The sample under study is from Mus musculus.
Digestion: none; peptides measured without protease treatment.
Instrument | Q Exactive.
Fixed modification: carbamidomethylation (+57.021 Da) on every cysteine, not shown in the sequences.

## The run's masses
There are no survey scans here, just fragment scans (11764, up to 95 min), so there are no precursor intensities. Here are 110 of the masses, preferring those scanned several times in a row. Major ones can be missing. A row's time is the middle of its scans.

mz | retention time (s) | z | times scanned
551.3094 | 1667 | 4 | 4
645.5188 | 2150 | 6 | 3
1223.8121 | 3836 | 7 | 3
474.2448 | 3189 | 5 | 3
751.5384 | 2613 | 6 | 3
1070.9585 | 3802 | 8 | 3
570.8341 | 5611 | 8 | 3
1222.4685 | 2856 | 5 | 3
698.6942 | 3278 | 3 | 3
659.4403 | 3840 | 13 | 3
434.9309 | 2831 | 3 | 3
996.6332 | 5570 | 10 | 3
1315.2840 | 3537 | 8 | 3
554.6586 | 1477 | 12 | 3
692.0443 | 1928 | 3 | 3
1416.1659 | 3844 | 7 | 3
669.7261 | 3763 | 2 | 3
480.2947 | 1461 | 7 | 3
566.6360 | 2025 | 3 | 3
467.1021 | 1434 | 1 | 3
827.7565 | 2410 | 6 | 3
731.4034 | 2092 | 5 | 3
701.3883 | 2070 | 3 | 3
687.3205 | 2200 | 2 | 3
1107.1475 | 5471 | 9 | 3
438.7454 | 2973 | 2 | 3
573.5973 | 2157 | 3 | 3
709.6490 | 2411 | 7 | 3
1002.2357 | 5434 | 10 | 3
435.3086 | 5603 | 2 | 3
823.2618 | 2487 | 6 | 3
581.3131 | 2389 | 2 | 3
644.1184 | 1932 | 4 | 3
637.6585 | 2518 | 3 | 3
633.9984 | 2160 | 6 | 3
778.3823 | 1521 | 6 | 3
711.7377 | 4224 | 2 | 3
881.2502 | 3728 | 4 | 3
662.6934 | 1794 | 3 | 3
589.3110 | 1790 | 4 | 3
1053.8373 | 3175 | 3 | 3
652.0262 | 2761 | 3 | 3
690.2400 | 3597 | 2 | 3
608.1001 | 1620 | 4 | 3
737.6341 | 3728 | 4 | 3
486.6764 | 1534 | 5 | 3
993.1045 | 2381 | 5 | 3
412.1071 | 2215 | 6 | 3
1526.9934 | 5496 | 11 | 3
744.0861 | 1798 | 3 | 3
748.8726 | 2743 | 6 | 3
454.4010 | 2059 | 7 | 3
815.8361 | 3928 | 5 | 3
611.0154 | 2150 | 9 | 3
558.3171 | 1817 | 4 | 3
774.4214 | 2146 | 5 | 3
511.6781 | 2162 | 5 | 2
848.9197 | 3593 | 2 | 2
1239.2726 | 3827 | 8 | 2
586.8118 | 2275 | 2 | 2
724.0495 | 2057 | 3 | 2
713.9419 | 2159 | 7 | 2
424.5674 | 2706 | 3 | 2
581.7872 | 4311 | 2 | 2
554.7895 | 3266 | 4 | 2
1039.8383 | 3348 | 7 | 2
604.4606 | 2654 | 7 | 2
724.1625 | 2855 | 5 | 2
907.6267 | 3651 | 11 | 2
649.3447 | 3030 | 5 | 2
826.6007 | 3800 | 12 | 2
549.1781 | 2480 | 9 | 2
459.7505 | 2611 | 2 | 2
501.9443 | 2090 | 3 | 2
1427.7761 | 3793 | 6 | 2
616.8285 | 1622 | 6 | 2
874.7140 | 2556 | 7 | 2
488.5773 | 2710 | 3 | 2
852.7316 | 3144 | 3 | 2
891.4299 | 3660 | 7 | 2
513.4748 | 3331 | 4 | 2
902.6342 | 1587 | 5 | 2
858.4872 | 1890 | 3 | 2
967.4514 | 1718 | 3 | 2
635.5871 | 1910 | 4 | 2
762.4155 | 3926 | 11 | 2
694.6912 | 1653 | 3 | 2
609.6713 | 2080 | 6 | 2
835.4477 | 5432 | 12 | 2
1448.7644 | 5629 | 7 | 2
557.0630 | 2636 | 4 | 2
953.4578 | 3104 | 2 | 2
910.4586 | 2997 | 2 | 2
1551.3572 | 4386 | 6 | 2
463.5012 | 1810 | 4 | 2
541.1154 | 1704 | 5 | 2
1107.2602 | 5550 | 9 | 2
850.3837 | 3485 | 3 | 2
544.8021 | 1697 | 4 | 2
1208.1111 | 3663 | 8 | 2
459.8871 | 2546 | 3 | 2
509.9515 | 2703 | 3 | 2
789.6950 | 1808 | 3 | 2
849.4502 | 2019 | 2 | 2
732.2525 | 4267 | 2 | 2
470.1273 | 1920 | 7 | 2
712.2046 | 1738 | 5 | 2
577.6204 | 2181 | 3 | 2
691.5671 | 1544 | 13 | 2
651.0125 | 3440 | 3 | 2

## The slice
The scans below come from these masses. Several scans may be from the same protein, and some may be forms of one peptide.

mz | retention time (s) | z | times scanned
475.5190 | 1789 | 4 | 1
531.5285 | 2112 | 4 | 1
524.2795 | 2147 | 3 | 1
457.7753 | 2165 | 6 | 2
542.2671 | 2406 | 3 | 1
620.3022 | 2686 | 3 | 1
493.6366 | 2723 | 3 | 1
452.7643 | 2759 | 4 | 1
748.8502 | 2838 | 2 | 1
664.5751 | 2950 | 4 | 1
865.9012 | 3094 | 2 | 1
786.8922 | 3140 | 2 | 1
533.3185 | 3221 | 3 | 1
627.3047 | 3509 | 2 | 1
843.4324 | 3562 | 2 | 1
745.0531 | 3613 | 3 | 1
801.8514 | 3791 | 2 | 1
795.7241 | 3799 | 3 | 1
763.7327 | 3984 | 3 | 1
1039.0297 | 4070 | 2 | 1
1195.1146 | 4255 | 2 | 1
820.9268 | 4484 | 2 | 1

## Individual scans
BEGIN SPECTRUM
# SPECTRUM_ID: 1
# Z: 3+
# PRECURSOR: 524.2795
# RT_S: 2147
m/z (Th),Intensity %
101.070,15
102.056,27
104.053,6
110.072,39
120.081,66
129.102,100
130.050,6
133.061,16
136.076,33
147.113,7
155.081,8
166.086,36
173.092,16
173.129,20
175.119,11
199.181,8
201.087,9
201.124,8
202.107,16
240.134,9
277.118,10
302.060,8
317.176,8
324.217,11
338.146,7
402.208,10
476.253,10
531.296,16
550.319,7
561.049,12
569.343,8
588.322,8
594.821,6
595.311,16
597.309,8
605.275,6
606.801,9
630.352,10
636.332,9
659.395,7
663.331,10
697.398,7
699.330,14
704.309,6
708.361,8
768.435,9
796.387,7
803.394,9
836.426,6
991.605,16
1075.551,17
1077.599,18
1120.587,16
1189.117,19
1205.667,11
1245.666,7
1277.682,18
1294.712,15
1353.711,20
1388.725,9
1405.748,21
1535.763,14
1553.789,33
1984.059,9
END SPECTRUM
Best hit: AEHKEIQKLAEQF (99%)
Source protein: Anterior gradient protein 2 homolog (Agr2, O88312)
Peak labels:
101.070 → imm. Q
102.056 → imm. E
110.072 → imm. H
120.081 → imm. F
166.086 → y1
173.092 → a2
201.087 → b2
277.118 → y2-17
338.146 → b3
708.361 → b6
836.426 → b7
1077.599 → b9
1277.682 → b11
1353.711 → y11-17
1388.725 → b12-17
1405.748 → b12

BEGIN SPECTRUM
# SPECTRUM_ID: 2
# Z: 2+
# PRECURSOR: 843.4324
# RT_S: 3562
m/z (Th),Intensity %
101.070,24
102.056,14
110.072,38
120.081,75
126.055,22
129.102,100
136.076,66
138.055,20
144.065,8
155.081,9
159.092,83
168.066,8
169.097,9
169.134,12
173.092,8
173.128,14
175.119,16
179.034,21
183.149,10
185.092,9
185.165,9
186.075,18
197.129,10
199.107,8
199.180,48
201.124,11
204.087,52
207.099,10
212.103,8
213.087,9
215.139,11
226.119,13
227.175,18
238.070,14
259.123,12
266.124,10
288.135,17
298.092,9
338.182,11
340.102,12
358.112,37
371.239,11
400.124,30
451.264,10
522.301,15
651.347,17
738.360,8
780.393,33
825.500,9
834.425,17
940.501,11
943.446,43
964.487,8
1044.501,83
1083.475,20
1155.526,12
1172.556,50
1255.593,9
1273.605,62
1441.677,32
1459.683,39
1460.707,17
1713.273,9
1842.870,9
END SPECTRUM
Best hit: LIWTQTYEEALYR (99%)
Source protein: Anterior gradient protein 2 homolog (Agr2, O88312)
Peak labels:
101.070 → imm. Q
102.056 → imm. E
136.076 → imm. Y
159.092 → imm. W
175.119 → y1
199.180 → a2
227.175 → b2
288.135 → internal-WT
338.182 → y2
451.264 → y3
522.301 → y4
651.347 → y5
780.393 → y6
834.425 → precursor-18^2
943.446 → y7
1044.501 → y8
1155.526 → y9-17
1172.556 → y9
1255.593 → y10-18
1273.605 → y10
1441.677 → y11-18
1459.683 → y11

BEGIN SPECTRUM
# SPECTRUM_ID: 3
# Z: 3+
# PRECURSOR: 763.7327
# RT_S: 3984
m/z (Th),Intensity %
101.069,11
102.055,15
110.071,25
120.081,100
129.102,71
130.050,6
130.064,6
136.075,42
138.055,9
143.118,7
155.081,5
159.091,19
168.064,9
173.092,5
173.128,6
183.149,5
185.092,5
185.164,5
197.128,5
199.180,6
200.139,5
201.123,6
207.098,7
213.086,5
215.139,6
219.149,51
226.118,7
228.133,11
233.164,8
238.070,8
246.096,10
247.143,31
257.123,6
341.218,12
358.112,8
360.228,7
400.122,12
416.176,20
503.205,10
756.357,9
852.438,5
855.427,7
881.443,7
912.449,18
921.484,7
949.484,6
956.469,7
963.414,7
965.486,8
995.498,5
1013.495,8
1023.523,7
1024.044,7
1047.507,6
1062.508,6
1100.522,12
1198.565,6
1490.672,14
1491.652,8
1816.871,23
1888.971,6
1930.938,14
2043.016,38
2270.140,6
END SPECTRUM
Best hit: FVLLNLVYETTDKHLSPDGQ (90%)
Source protein: Anterior gradient protein 2 homolog (Agr2, O88312)
Peak labels:
101.069 → imm. Q
102.055 → imm. E
110.071 → imm. H
120.081 → imm. F
130.050 → y1-17
136.075 → imm. Y
173.128 → internal-LS-28
185.092 → internal-SP
200.139 → internal-LN-28
201.123 → internal-LS
213.086 → internal-PD
219.149 → a2
228.133 → internal-LN
247.143 → b2
341.218 → internal-LLN
360.228 → b3
416.176 → y4
503.205 → y5
881.443 → y8
956.469 → y17-18^2
965.486 → y17^2
1198.565 → y11
1490.672 → y13
1816.871 → y16
2043.016 → y18

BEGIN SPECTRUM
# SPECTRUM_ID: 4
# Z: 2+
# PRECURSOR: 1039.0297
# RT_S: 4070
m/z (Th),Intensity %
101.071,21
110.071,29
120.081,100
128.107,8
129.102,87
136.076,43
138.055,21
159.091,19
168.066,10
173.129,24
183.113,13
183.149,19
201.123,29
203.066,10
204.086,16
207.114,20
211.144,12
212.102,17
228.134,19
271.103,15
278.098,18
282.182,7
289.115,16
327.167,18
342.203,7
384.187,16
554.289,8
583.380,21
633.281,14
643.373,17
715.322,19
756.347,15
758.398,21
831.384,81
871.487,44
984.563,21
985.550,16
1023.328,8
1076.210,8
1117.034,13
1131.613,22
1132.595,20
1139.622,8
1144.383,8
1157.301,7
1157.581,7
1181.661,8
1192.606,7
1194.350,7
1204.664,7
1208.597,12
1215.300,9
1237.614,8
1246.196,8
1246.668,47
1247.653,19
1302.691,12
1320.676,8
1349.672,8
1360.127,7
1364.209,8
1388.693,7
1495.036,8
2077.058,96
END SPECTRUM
Best hit: SNSIKLDIIFDPTQGGLSDG (90%)
Source protein: Cell adhesion molecule CEACAM1 (Ceacam1, P31809)
Peak labels:
101.071 → imm. Q
120.081 → imm. F
228.134 → internal-GGL
271.103 → b3-18
278.098 → y3
289.115 → b3
327.167 → internal-PTQ
342.203 → internal-LDI
384.187 → b4-18
554.289 → internal-PTQGGL
633.281 → y7
643.373 → b6
758.398 → b7
831.384 → y9
871.487 → b8
984.563 → b9
1246.668 → b11

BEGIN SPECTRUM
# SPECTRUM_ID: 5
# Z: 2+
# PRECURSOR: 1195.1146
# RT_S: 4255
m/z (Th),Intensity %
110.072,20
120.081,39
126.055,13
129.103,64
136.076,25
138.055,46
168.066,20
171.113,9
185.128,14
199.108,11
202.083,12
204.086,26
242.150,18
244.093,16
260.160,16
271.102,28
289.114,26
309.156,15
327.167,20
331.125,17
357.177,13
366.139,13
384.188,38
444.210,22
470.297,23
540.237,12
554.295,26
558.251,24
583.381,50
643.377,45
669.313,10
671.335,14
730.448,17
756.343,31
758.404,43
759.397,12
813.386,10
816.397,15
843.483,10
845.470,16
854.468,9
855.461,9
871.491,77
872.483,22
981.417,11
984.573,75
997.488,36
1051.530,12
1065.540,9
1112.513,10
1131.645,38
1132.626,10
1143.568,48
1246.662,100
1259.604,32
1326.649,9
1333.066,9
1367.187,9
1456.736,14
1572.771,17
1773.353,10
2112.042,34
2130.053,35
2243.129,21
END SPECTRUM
Against scan 4, this peptide measures about 312.17 Da heavier. Shared peaks include scan 4's b3, b6, b7, b8, b9 and b11. Shifted by that mass: that scan's y9 to 1143.568 (y13 here).
Best hit: SNSIKLDIIFDPTQGGLSDGAIAG (90%)
Source protein: Cell adhesion molecule CEACAM1 (Ceacam1, P31809)
Peak labels:
120.081 → imm. F
171.113 → internal-GL
185.128 → internal-AI
199.108 → internal-PT
202.083 → b2
242.150 → y3-18
244.093 → internal-DGA
260.160 → y3
271.102 → b3-18
289.114 → b3
309.156 → internal-PTQ-18
327.167 → internal-PTQ
331.125 → internal-SDGA
357.177 → internal-DGAI
384.188 → b4-18
470.297 → internal-IKLD
554.295 → internal-PTQGGL
643.377 → b6
758.404 → b7
854.468 → b8-17
871.491 → b8
984.573 → b9
1065.540 → b21^2
1131.645 → b10
1143.568 → y13
1246.662 → b11
2112.042 → b21-18
2130.053 → b21

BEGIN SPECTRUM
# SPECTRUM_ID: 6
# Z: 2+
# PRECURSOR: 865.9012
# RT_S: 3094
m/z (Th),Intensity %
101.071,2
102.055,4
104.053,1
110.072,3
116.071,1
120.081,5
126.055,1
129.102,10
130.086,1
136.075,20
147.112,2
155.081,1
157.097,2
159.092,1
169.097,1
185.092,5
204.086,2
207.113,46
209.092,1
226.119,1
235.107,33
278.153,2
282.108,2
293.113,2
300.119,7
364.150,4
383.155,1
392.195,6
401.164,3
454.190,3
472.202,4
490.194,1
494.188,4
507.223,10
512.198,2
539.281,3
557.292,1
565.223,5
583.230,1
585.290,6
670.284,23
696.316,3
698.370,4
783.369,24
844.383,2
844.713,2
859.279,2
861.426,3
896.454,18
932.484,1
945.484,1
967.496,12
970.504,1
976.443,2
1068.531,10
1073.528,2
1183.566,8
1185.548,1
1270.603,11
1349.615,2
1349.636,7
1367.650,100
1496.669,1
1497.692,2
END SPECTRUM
Best hit: AYEPSDTALLYDNMK (99%)
Source protein: Anterior gradient protein 2 homolog (Agr2, O88312)
Peak labels:
102.055 → imm. E
104.053 → imm. M
129.102 → y1-18
130.086 → y1-17
136.075 → imm. Y
147.112 → y1
157.097 → internal-PS-28
185.092 → internal-PS
207.113 → a2
235.107 → b2
278.153 → y2
282.108 → internal-PSD-18
293.113 → internal-YE
300.119 → internal-PSD
364.150 → b3
392.195 → y3
401.164 → internal-PSDT
472.202 → internal-PSDTA
490.194 → y4-17
507.223 → y4
585.290 → internal-PSDTAL
670.284 → y5
783.369 → y6
896.454 → y7
967.496 → y8
1068.531 → y9
1183.566 → y10
1270.603 → y11
1349.636 → y12-18
1367.650 → y12

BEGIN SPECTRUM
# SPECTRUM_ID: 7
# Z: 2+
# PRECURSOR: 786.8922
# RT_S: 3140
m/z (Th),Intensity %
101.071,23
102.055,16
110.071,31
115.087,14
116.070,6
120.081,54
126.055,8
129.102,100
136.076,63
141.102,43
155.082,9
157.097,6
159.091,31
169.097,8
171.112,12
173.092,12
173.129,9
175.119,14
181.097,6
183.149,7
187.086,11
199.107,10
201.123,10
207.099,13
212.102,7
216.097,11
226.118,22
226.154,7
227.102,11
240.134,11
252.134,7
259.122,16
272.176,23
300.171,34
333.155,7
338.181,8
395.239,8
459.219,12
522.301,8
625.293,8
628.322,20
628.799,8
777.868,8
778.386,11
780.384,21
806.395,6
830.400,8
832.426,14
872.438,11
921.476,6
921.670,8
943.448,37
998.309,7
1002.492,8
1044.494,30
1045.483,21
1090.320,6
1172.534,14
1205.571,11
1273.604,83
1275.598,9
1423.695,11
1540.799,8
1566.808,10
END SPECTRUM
Against scan 2, this peptide measures about 113.08 Da lighter. Shared peaks include scan 2's y1, y2, y4, y6, y7, y8 and y10.
Best hit: IWTQTYEEALYR (99%)
Source protein: Anterior gradient protein 2 homolog (Agr2, O88312)
Peak labels:
101.071 → imm. Q
102.055 → imm. E
136.076 → imm. Y
159.091 → imm. W
175.119 → y1
272.176 → a2
300.171 → b2
338.181 → y2
522.301 → y4
628.799 → y10-17^2
780.384 → y6
943.448 → y7
1044.494 → y8
1273.604 → y10

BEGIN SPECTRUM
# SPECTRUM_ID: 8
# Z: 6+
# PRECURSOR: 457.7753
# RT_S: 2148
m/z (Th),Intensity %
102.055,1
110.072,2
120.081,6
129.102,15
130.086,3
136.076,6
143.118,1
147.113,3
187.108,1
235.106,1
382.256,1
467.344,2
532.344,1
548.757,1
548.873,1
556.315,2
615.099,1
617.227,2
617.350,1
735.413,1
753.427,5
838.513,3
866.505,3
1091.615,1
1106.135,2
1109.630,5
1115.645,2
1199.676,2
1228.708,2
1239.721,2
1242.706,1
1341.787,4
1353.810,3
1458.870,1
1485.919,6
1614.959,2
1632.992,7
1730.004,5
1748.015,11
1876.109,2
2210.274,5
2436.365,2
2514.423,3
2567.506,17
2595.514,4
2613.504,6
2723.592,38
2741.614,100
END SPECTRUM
Best hit: PRKIEEIKDFLLTARRKDAKSVK (90%)
Source protein: Large ribosomal subunit protein eL38 (Rpl38, Q9JJI8)
Peak labels:
102.055 → imm. E
120.081 → imm. F
129.102 → y1-18
130.086 → y1-17
147.113 → y1
382.256 → b3
532.344 → y5
735.413 → b6-18
753.427 → b6
838.513 → a7
866.505 → b7
1091.615 → b9-18
1109.630 → b9
1239.721 → b21-18^2
1485.919 → y13
1632.992 → y14
1730.004 → y15-18
1748.015 → y15
1876.109 → y16
2210.274 → b18
2567.506 → a22
2595.514 → b22
2741.614 → precursor

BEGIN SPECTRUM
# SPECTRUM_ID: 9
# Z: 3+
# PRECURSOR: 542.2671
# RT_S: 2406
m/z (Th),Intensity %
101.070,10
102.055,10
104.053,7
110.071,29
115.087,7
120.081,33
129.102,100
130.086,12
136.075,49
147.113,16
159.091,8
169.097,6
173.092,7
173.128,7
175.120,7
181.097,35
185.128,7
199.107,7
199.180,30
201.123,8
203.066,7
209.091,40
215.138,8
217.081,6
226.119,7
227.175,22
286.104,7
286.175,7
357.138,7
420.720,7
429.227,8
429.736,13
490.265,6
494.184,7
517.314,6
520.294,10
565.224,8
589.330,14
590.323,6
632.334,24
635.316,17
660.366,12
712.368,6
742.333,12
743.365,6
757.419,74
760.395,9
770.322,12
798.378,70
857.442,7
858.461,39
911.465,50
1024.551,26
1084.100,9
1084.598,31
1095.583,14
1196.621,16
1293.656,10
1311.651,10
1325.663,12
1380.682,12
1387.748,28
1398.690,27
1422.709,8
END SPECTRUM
Best hit: EPSDTALLYDNMKK (99%)
Source protein: Anterior gradient protein 2 homolog (Agr2, O88312)
Peak labels:
102.055 → a1
104.053 → imm. M
129.102 → y1-18
130.086 → y1-17
136.075 → imm. Y
147.113 → y1
199.107 → a2
209.091 → b2-18
286.175 → internal-TAL
520.294 → y4
635.316 → y5
798.378 → y6
911.465 → y7
1024.551 → y8
1095.583 → y9
1196.621 → y10
1293.656 → y11-18
1311.651 → y11
1380.682 → y12-18
1398.690 → y12

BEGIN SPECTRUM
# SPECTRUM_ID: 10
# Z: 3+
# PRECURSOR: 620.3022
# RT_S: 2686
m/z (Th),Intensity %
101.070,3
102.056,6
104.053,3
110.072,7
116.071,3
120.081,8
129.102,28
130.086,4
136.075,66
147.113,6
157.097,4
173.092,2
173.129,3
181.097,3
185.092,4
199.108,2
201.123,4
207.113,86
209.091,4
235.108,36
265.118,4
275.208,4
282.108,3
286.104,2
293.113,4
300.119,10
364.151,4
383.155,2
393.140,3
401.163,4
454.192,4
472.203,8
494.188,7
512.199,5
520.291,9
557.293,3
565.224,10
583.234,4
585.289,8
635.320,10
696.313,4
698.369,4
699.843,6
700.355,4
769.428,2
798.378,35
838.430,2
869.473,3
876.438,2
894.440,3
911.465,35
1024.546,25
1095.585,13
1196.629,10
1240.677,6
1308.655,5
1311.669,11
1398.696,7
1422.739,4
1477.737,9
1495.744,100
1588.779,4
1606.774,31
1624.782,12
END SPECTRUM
Relative to scan 6, the neutral mass is about 128.10 Da heavier. The peaks in common include scan 6's b2, b3 and y1. Moved by the same mass: that scan's y3 to 520.291 (y4 here), y4 to 635.320 (y5 here), y5 to 798.378 (y6 here), y6 to 911.465 (y7 here), y7 to 1024.546 (y8 here).
Best hit: AYEPSDTALLYDNMKK (99%)
Source protein: Anterior gradient protein 2 homolog (Agr2, O88312)
Peak labels:
102.056 → imm. E
104.053 → imm. M
129.102 → y1-18
130.086 → y1-17
136.075 → imm. Y
147.113 → y1
157.097 → internal-PS-28
173.092 → internal-TA
185.092 → internal-PS
207.113 → a2
235.108 → b2
265.118 → internal-YE-28
275.208 → y2
282.108 → internal-PSD-18
293.113 → internal-YE
300.119 → internal-PSD
364.151 → b3
393.140 → internal-YDN
401.163 → internal-PSDT
472.203 → internal-PSDTA
520.291 → y4
585.289 → internal-PSDTAL
635.320 → y5
699.843 → y12^2
798.378 → y6
894.440 → y15^2
911.465 → y7
1024.546 → y8
1095.585 → y9
1196.629 → y10
1311.669 → y11
1398.696 → y12
1477.737 → y13-18
1495.744 → y13
1606.774 → y14-18
1624.782 → y14

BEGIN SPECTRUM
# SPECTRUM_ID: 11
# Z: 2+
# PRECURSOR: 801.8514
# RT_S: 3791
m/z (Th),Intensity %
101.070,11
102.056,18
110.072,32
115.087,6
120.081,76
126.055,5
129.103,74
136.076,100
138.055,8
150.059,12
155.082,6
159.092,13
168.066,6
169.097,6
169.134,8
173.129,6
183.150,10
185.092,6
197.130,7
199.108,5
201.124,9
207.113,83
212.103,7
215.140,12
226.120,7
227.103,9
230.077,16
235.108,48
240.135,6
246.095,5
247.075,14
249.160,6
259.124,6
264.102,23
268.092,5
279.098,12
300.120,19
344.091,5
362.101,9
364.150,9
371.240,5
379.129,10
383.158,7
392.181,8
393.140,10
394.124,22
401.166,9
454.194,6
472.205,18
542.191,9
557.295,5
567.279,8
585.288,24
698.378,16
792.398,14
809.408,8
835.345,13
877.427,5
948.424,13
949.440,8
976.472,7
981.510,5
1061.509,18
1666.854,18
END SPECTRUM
Against scan 6, this peptide measures about 128.10 Da lighter. Shared peaks include scan 6's b2 and b3. Shifted by that mass: that scan's y2 to 150.059 (y1 here), y3 to 264.102 (y2 here), y4 to 379.129 (y3 here), y5 to 542.191 (y4 here).
Best hit: AYEPSDTALLYDNM (99%)
Source protein: Anterior gradient protein 2 homolog (Agr2, O88312)
Peak labels:
102.056 → imm. E
136.076 → imm. Y
150.059 → y1
207.113 → a2
235.108 → b2
247.075 → y2-17
264.102 → y2
300.120 → internal-PSD
362.101 → y3-17
364.150 → b3
379.129 → y3
392.181 → internal-LYD
393.140 → internal-YDN
401.166 → internal-PSDT
472.205 → internal-PSDTA
542.191 → y4
585.288 → internal-PSDTAL
835.345 → b8
948.424 → b9
1061.509 → b10

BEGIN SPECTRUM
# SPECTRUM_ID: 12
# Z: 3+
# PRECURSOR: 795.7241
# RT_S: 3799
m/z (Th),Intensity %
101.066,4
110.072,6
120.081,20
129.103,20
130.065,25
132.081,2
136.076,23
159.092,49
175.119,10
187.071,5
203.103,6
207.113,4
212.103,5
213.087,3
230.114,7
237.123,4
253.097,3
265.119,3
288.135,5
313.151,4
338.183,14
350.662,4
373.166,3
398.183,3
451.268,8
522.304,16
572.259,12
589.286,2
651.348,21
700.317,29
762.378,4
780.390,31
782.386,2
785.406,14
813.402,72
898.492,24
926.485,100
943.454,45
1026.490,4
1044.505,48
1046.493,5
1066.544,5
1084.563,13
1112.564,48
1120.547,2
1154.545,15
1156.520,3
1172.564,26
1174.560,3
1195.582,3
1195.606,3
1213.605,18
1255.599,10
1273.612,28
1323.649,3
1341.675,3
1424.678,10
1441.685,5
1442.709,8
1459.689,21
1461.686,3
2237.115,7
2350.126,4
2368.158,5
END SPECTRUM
Compared with scan 2, the neutral mass is about 699.30 Da heavier. The peaks in common include scan 2's y4, y5, y6, y7, y8, y9, y10 and y11. Moved by the same mass: that scan's b2 to 926.485 (b8 here).
Best hit: RGWGDQLIWTQTYEEALYR (99%)
Source protein: Anterior gradient protein 2 homolog (Agr2, O88312)
Peak labels:
136.076 → imm. Y
159.092 → imm. W
175.119 → y1
212.103 → internal-TQ-18
230.114 → internal-TQ
237.123 → internal-TY-28
265.119 → internal-TY
288.135 → internal-WT
338.183 → y2
350.662 → b6^2
451.268 → y3
522.304 → y4
572.259 → b5
651.348 → y5
700.317 → b6
762.378 → y6-18
780.390 → y6
785.406 → a7
813.402 → b7
898.492 → a8
926.485 → b8
943.454 → y7
1026.490 → y8-18
1044.505 → y8
1084.563 → a9
1112.564 → b9
1154.545 → y9-18
1172.564 → y9
1195.606 → b10-18
1213.605 → b10
1255.599 → y10-18
1273.612 → y10
1341.675 → b11
1441.685 → y11-18
1442.709 → b12
1459.689 → y11

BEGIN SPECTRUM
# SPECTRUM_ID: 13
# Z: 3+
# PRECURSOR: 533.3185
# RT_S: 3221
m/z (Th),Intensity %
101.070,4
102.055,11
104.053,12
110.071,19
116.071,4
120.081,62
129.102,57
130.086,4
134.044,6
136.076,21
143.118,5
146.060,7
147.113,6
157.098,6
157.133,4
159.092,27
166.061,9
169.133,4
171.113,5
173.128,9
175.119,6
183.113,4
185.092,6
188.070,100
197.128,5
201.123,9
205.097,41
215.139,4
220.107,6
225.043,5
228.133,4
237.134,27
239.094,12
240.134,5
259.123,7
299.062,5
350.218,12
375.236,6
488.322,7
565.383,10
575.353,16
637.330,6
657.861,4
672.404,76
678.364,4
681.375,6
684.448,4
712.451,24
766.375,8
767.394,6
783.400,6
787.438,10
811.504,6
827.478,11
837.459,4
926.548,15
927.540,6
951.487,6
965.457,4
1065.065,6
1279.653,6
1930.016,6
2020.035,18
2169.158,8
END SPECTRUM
Best hit: VPRIVFVDPSLTVR (99%)
Source protein: Anterior gradient protein 2 homolog (Agr2, O88312)
Peak labels:
120.081 → imm. F
169.133 → a2
175.119 → y1
197.128 → b2
375.236 → y3
488.322 → y4
565.383 → b5
575.353 → y5
672.404 → y6
712.451 → b6
787.438 → y7
926.548 → b8

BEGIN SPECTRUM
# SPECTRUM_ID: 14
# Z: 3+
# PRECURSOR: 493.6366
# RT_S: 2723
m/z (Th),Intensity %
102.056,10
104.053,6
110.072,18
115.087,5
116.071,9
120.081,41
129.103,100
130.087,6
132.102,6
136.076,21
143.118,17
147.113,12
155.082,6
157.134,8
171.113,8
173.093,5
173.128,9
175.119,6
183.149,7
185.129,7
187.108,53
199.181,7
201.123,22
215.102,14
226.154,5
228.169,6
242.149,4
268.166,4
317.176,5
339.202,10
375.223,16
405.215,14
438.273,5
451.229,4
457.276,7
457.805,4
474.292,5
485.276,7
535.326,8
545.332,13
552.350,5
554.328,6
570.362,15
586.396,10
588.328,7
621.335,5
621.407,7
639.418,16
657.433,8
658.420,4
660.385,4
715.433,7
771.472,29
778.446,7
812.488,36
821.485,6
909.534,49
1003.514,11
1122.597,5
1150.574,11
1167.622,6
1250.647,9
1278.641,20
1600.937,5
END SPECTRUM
Best hit: LKQSLPPGLAVKDL (99%)
Source protein: Large ribosomal subunit protein eL38 (Rpl38, Q9JJI8)
Peak labels:
132.102 → y1
242.149 → internal-GLA
268.166 → internal-PGL
339.202 → internal-PGLA
375.223 → y3
438.273 → internal-PGLAV
457.276 → b4
474.292 → y4
535.326 → internal-PPGLAV
545.332 → y5
552.350 → b5-18
570.362 → b5
658.420 → y6
715.433 → y7
812.488 → y8
821.485 → b8
909.534 → y9

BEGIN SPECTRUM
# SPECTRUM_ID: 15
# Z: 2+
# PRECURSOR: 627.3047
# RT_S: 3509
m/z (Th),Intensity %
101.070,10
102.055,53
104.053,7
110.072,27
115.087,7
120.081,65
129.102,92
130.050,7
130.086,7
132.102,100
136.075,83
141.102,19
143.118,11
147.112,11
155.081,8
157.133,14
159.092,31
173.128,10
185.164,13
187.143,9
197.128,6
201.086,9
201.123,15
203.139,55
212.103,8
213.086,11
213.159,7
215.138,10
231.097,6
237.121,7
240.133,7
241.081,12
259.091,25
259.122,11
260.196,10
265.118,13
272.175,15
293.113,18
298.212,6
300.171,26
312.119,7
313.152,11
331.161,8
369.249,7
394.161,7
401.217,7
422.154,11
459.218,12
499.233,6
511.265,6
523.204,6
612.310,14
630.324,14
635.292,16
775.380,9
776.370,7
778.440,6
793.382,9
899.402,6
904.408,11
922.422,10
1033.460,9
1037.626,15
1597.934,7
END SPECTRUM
Best hit: IWTQTYEEAL (99%)
Source protein: Anterior gradient protein 2 homolog (Agr2, O88312)
Peak labels:
101.070 → imm. Q
102.055 → imm. E
132.102 → y1
136.075 → imm. Y
159.092 → imm. W
203.139 → y2
272.175 → a2
300.171 → b2
313.152 → internal-TQT-18
331.161 → internal-TQT
394.161 → internal-TYE
401.217 → b3
422.154 → internal-YEE
511.265 → b4-18
523.204 → internal-TYEE
612.310 → b5-18
630.324 → b5
775.380 → b6-18
776.370 → b6-17
793.382 → b6
904.408 → b7-18
922.422 → b7
1033.460 → b8-18

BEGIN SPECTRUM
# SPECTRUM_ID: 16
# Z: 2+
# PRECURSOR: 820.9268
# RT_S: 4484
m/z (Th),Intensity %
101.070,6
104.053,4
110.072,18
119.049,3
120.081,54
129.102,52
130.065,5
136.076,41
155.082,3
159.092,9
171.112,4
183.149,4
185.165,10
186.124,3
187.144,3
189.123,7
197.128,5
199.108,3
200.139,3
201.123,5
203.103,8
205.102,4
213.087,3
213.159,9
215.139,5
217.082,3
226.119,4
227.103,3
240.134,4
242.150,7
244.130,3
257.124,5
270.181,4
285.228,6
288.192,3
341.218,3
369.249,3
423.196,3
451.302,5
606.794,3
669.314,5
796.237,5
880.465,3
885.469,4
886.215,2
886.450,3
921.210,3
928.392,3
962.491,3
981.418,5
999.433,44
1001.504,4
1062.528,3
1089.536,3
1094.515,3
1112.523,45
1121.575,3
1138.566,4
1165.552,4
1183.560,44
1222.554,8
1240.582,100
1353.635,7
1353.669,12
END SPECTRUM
Best hit: DPTQGGLSDGAIAGIVIG (98%)
Source protein: Cell adhesion molecule CEACAM1 (Ceacam1, P31809)
Peak labels:
101.070 → imm. Q
171.112 → y2-18
185.165 → internal-IV-28
189.123 → y2
199.108 → internal-PT
201.123 → internal-LS
213.087 → b2
213.159 → internal-IV
242.150 → internal-GAI
270.181 → y3-18
288.192 → y3
341.218 → internal-AGIV
669.314 → b7
928.392 → b10
981.418 → b11-18
999.433 → b11
1094.515 → b12-18
1112.523 → b12
1165.552 → b13-18
1183.560 → b13
1222.554 → b14-18
1240.582 → b14
1353.669 → b15

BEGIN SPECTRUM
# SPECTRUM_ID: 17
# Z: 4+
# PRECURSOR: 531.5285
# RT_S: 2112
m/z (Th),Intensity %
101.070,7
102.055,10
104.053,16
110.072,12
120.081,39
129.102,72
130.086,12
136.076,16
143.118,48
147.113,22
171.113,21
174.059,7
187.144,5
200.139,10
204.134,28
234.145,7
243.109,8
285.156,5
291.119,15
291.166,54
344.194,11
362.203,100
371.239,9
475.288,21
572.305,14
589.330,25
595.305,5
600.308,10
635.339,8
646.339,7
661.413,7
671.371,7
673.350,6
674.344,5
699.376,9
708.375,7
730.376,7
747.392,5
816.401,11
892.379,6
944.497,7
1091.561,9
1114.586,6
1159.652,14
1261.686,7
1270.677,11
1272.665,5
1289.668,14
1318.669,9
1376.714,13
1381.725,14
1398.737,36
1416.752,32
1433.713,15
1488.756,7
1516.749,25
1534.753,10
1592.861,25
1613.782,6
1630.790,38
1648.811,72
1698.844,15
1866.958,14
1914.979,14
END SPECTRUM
Best hit: AVNQDKKNMLFSGTNIASGK (99%)
Source protein: Sarcoplasmic/endoplasmic reticulum calcium ATPase 3 (Atp2a3, Q64518)
Peak labels:
101.070 → imm. Q
104.053 → imm. M
120.081 → imm. F
129.102 → y1-18
130.086 → y1-17
143.118 → a2
147.113 → y1
171.113 → b2
204.134 → y2
243.109 → internal-NQ
285.156 → b3
291.166 → y3
344.194 → y4-18
362.203 → y4
371.239 → internal-KKN
475.288 → y5
572.305 → y6-17
589.330 → y6
673.350 → y7-17
730.376 → y8-17
747.392 → y8
816.401 → b15-17^2
1289.668 → b11
1433.713 → b13
1516.749 → b14-18
1630.790 → b15-18
1648.811 → b15

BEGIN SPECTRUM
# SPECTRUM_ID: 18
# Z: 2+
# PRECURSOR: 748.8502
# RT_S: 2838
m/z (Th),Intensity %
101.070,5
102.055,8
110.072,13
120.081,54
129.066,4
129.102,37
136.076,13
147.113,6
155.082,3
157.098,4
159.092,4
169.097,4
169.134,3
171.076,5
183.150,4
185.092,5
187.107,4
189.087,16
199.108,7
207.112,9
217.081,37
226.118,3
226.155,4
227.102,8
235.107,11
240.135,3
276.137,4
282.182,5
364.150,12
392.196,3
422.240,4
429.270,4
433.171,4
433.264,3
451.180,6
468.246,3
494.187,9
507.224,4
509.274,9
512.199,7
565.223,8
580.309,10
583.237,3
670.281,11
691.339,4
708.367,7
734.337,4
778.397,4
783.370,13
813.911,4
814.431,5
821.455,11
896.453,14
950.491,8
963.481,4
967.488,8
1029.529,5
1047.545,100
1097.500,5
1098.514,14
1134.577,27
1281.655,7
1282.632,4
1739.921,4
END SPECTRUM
Relative to scan 9, the neutral mass is about 128.09 Da lighter. Recurring here: scan 9's y1. Moved by the same mass: that scan's y4 to 392.196 (y3 here), y5 to 507.224 (y4 here), y6 to 670.281 (y5 here), y7 to 783.370 (y6 here), y8 to 896.453 (y7 here).
Best hit: EPSDTALLYDNMK (99%)
Source protein: Anterior gradient protein 2 homolog (Agr2, O88312)
Peak labels:
102.055 → a1
129.102 → y1-18
136.076 → imm. Y
147.113 → y1
199.108 → a2
227.102 → b2
392.196 → y3
507.224 → y4
512.199 → b5-18
583.237 → b6-18
670.281 → y5
783.370 → y6
896.453 → y7
967.488 → y8

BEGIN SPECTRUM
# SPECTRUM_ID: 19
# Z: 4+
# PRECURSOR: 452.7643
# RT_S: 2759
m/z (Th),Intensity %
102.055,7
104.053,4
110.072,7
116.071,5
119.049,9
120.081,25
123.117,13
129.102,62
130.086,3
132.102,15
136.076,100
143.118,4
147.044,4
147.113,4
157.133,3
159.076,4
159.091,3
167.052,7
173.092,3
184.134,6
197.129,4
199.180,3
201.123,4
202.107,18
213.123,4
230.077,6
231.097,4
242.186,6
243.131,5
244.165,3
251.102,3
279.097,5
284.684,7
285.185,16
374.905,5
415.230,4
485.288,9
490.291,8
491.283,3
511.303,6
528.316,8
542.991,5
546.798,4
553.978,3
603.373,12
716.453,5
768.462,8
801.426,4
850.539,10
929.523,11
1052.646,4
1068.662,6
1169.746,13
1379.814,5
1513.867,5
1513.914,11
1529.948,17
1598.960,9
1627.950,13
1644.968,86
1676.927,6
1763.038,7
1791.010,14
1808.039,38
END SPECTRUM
Best hit: YDNMKKALKLLKTEL (90%)
Source protein: Anterior gradient protein 2 homolog (Agr2, O88312)
Peak labels:
102.055 → imm. E
104.053 → imm. M
132.102 → y1
136.076 → imm. Y
243.131 → y2-18
251.102 → a2
279.097 → b2
490.291 → y4
546.798 → b9^2
603.373 → y5
716.453 → y6
1529.948 → y13
1627.950 → y14-17
1644.968 → y14
1676.927 → b14
1808.039 → precursor

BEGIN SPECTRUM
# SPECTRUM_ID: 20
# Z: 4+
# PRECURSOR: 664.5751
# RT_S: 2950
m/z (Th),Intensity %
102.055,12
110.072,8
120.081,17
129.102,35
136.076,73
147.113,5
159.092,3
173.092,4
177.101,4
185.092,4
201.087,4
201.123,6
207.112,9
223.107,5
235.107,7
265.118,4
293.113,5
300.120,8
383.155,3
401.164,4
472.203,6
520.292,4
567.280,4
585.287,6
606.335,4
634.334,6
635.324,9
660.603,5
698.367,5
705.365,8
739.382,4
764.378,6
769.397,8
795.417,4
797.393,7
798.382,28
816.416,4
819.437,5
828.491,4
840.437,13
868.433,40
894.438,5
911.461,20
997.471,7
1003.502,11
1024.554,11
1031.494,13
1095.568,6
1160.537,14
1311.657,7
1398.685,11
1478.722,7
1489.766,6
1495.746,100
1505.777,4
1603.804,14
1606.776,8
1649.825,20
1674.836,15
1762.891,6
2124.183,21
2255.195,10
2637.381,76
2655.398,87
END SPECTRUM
Compared with scan 10, the neutral mass is about 796.39 Da heavier. The peaks in common include scan 10's y6, y7, y8, y9, y11, y12, y13 and y15^2. Shifted by that mass: scan 10's b2 to 1031.494 (b8 here), b3 to 1160.537 (b9 here).
Best hit: YSNRLYAYEPSDTALLYDNMKK (99%)
Source protein: Anterior gradient protein 2 homolog (Agr2, O88312)
Peak labels:
102.055 → imm. E
129.102 → y1-18
136.076 → imm. Y
147.113 → y1
173.092 → internal-TA
185.092 → internal-PS
207.112 → internal-YA-28
223.107 → a2
235.107 → internal-YA
265.118 → internal-YE-28
293.113 → internal-YE
300.120 → internal-PSD
401.164 → internal-PSDT
472.203 → internal-PSDTA
520.292 → y4
585.287 → internal-PSDTAL
606.335 → a5
634.334 → b5
635.324 → y5
739.382 → y13-18^2
764.378 → y19^3
769.397 → a6
797.393 → b6
798.382 → y6
840.437 → a7
868.433 → b7
894.438 → y15^2
911.461 → y7
1003.502 → a8
1024.554 → y8
1031.494 → b8
1095.568 → y9
1160.537 → b9
1311.657 → y11
1398.685 → y12
1478.722 → y13-17
1495.746 → y13
1606.776 → y14-18

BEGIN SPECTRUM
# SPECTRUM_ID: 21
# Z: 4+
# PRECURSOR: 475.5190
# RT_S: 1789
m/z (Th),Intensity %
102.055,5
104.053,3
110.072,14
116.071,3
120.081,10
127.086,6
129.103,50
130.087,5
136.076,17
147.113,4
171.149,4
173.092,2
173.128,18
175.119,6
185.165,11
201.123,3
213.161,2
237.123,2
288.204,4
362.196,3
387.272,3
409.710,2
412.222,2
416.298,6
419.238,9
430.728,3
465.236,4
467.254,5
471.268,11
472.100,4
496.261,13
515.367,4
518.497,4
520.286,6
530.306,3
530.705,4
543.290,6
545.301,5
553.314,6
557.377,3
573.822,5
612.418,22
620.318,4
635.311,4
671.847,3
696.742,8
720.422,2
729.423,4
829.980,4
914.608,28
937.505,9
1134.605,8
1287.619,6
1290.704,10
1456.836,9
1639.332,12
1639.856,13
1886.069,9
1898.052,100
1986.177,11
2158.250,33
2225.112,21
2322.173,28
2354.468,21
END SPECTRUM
Best hit: TRTHINYGVKGDVAVIR (90%)
Source protein: Trifunctional enzyme subunit alpha, mitochondrial (Hadha, Q8BMS1)
Peak labels:
110.072 → imm. H
136.076 → imm. Y
175.119 → y1
288.204 → y2
362.196 → b6^2
387.272 → y3
471.268 → precursor-17^4
496.261 → b4
557.377 → y5
671.847 → b12^2
729.423 → y7
1290.704 → y12

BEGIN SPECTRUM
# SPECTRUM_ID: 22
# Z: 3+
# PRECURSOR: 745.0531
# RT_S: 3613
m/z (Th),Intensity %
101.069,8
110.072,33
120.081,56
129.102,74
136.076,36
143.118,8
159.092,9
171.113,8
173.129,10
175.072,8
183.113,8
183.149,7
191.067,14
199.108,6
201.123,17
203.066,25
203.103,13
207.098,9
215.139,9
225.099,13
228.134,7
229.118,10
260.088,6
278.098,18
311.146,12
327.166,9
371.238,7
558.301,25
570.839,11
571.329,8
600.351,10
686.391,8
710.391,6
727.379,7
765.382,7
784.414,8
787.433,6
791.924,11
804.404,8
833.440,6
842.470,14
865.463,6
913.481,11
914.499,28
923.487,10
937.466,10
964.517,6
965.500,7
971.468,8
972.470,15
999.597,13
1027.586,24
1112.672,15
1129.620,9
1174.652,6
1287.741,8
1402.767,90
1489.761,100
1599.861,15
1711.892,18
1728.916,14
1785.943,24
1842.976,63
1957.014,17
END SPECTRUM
Relative to scan 4, the neutral mass is about 156.09 Da heavier. Shared peaks include that scan's y3. Moved by the same mass: scan 4's b7 to 914.499 (b8 here), b8 to 1027.586 (b9 here), b11 to 1402.767 (b12 here).
Best hit: RSNSIKLDIIFDPTQGGLSDG (99%)
Source protein: Cell adhesion molecule CEACAM1 (Ceacam1, P31809)
Peak labels:
120.081 → imm. F
191.067 → y2
228.134 → internal-GGL
260.088 → y3-18
278.098 → y3
327.166 → internal-PTQ
558.301 → b5
570.839 → b10^2
686.391 → b6
791.924 → b14-18^2
913.481 → b17-17^2
914.499 → b8
999.597 → a9
1027.586 → b9
1287.741 → b11
1402.767 → b12
1711.892 → b15-17
1728.916 → b15
1785.943 → b16
1842.976 → b17

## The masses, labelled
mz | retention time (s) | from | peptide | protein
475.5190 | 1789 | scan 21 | TRTHINYGVKGDVAVIR | Hadha
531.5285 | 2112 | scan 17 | AVNQDKKNMLFSGTNIASGK | Atp2a3
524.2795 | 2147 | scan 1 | AEHKEIQKLAEQF | Agr2
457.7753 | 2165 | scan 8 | PRKIEEIKDFLLTARRKDAKSVK | Rpl38
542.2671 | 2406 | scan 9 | EPSDTALLYDNMKK | Agr2
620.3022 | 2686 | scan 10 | AYEPSDTALLYDNMKK | Agr2
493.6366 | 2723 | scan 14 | LKQSLPPGLAVKDL | Rpl38
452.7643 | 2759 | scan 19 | YDNMKKALKLLKTEL | Agr2
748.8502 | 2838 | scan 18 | EPSDTALLYDNMK | Agr2
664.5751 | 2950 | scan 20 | YSNRLYAYEPSDTALLYDNMKK | Agr2
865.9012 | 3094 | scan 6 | AYEPSDTALLYDNMK | Agr2
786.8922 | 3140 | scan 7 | IWTQTYEEALYR | Agr2
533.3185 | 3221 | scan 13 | VPRIVFVDPSLTVR | Agr2
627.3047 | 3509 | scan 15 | IWTQTYEEAL | Agr2
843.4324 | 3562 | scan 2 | LIWTQTYEEALYR | Agr2
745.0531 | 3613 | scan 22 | RSNSIKLDIIFDPTQGGLSDG | Ceacam1
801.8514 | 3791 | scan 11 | AYEPSDTALLYDNM | Agr2
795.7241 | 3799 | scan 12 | RGWGDQLIWTQTYEEALYR | Agr2
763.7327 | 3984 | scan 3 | FVLLNLVYETTDKHLSPDGQ | Agr2
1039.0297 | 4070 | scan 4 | SNSIKLDIIFDPTQGGLSDG | Ceacam1
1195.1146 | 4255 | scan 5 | SNSIKLDIIFDPTQGGLSDGAIAG | Ceacam1
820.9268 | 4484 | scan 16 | DPTQGGLSDGAIAGIVIG | Ceacam1

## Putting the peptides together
- Scans 1, 2, 3, 6, 7, 9, 10, 11, 12, 13, 15, 18, 19 and 20: 14 peptides of Anterior gradient protein 2 homolog (Agr2, O88312). These scans cover residues 46-64, 92-123, 125-138 and 145-175 of its 175 residues.
- Scans 4, 5, 16 and 22: 4 peptides of Cell adhesion molecule CEACAM1 (Ceacam1, P31809). These scans cover residues 404-432 of its 521 residues.
- Scans 8 and 14: 2 peptides of Large ribosomal subunit protein eL38 (Rpl38, Q9JJI8). These scans cover residues 2-24 and 56-69 of its 70 residues.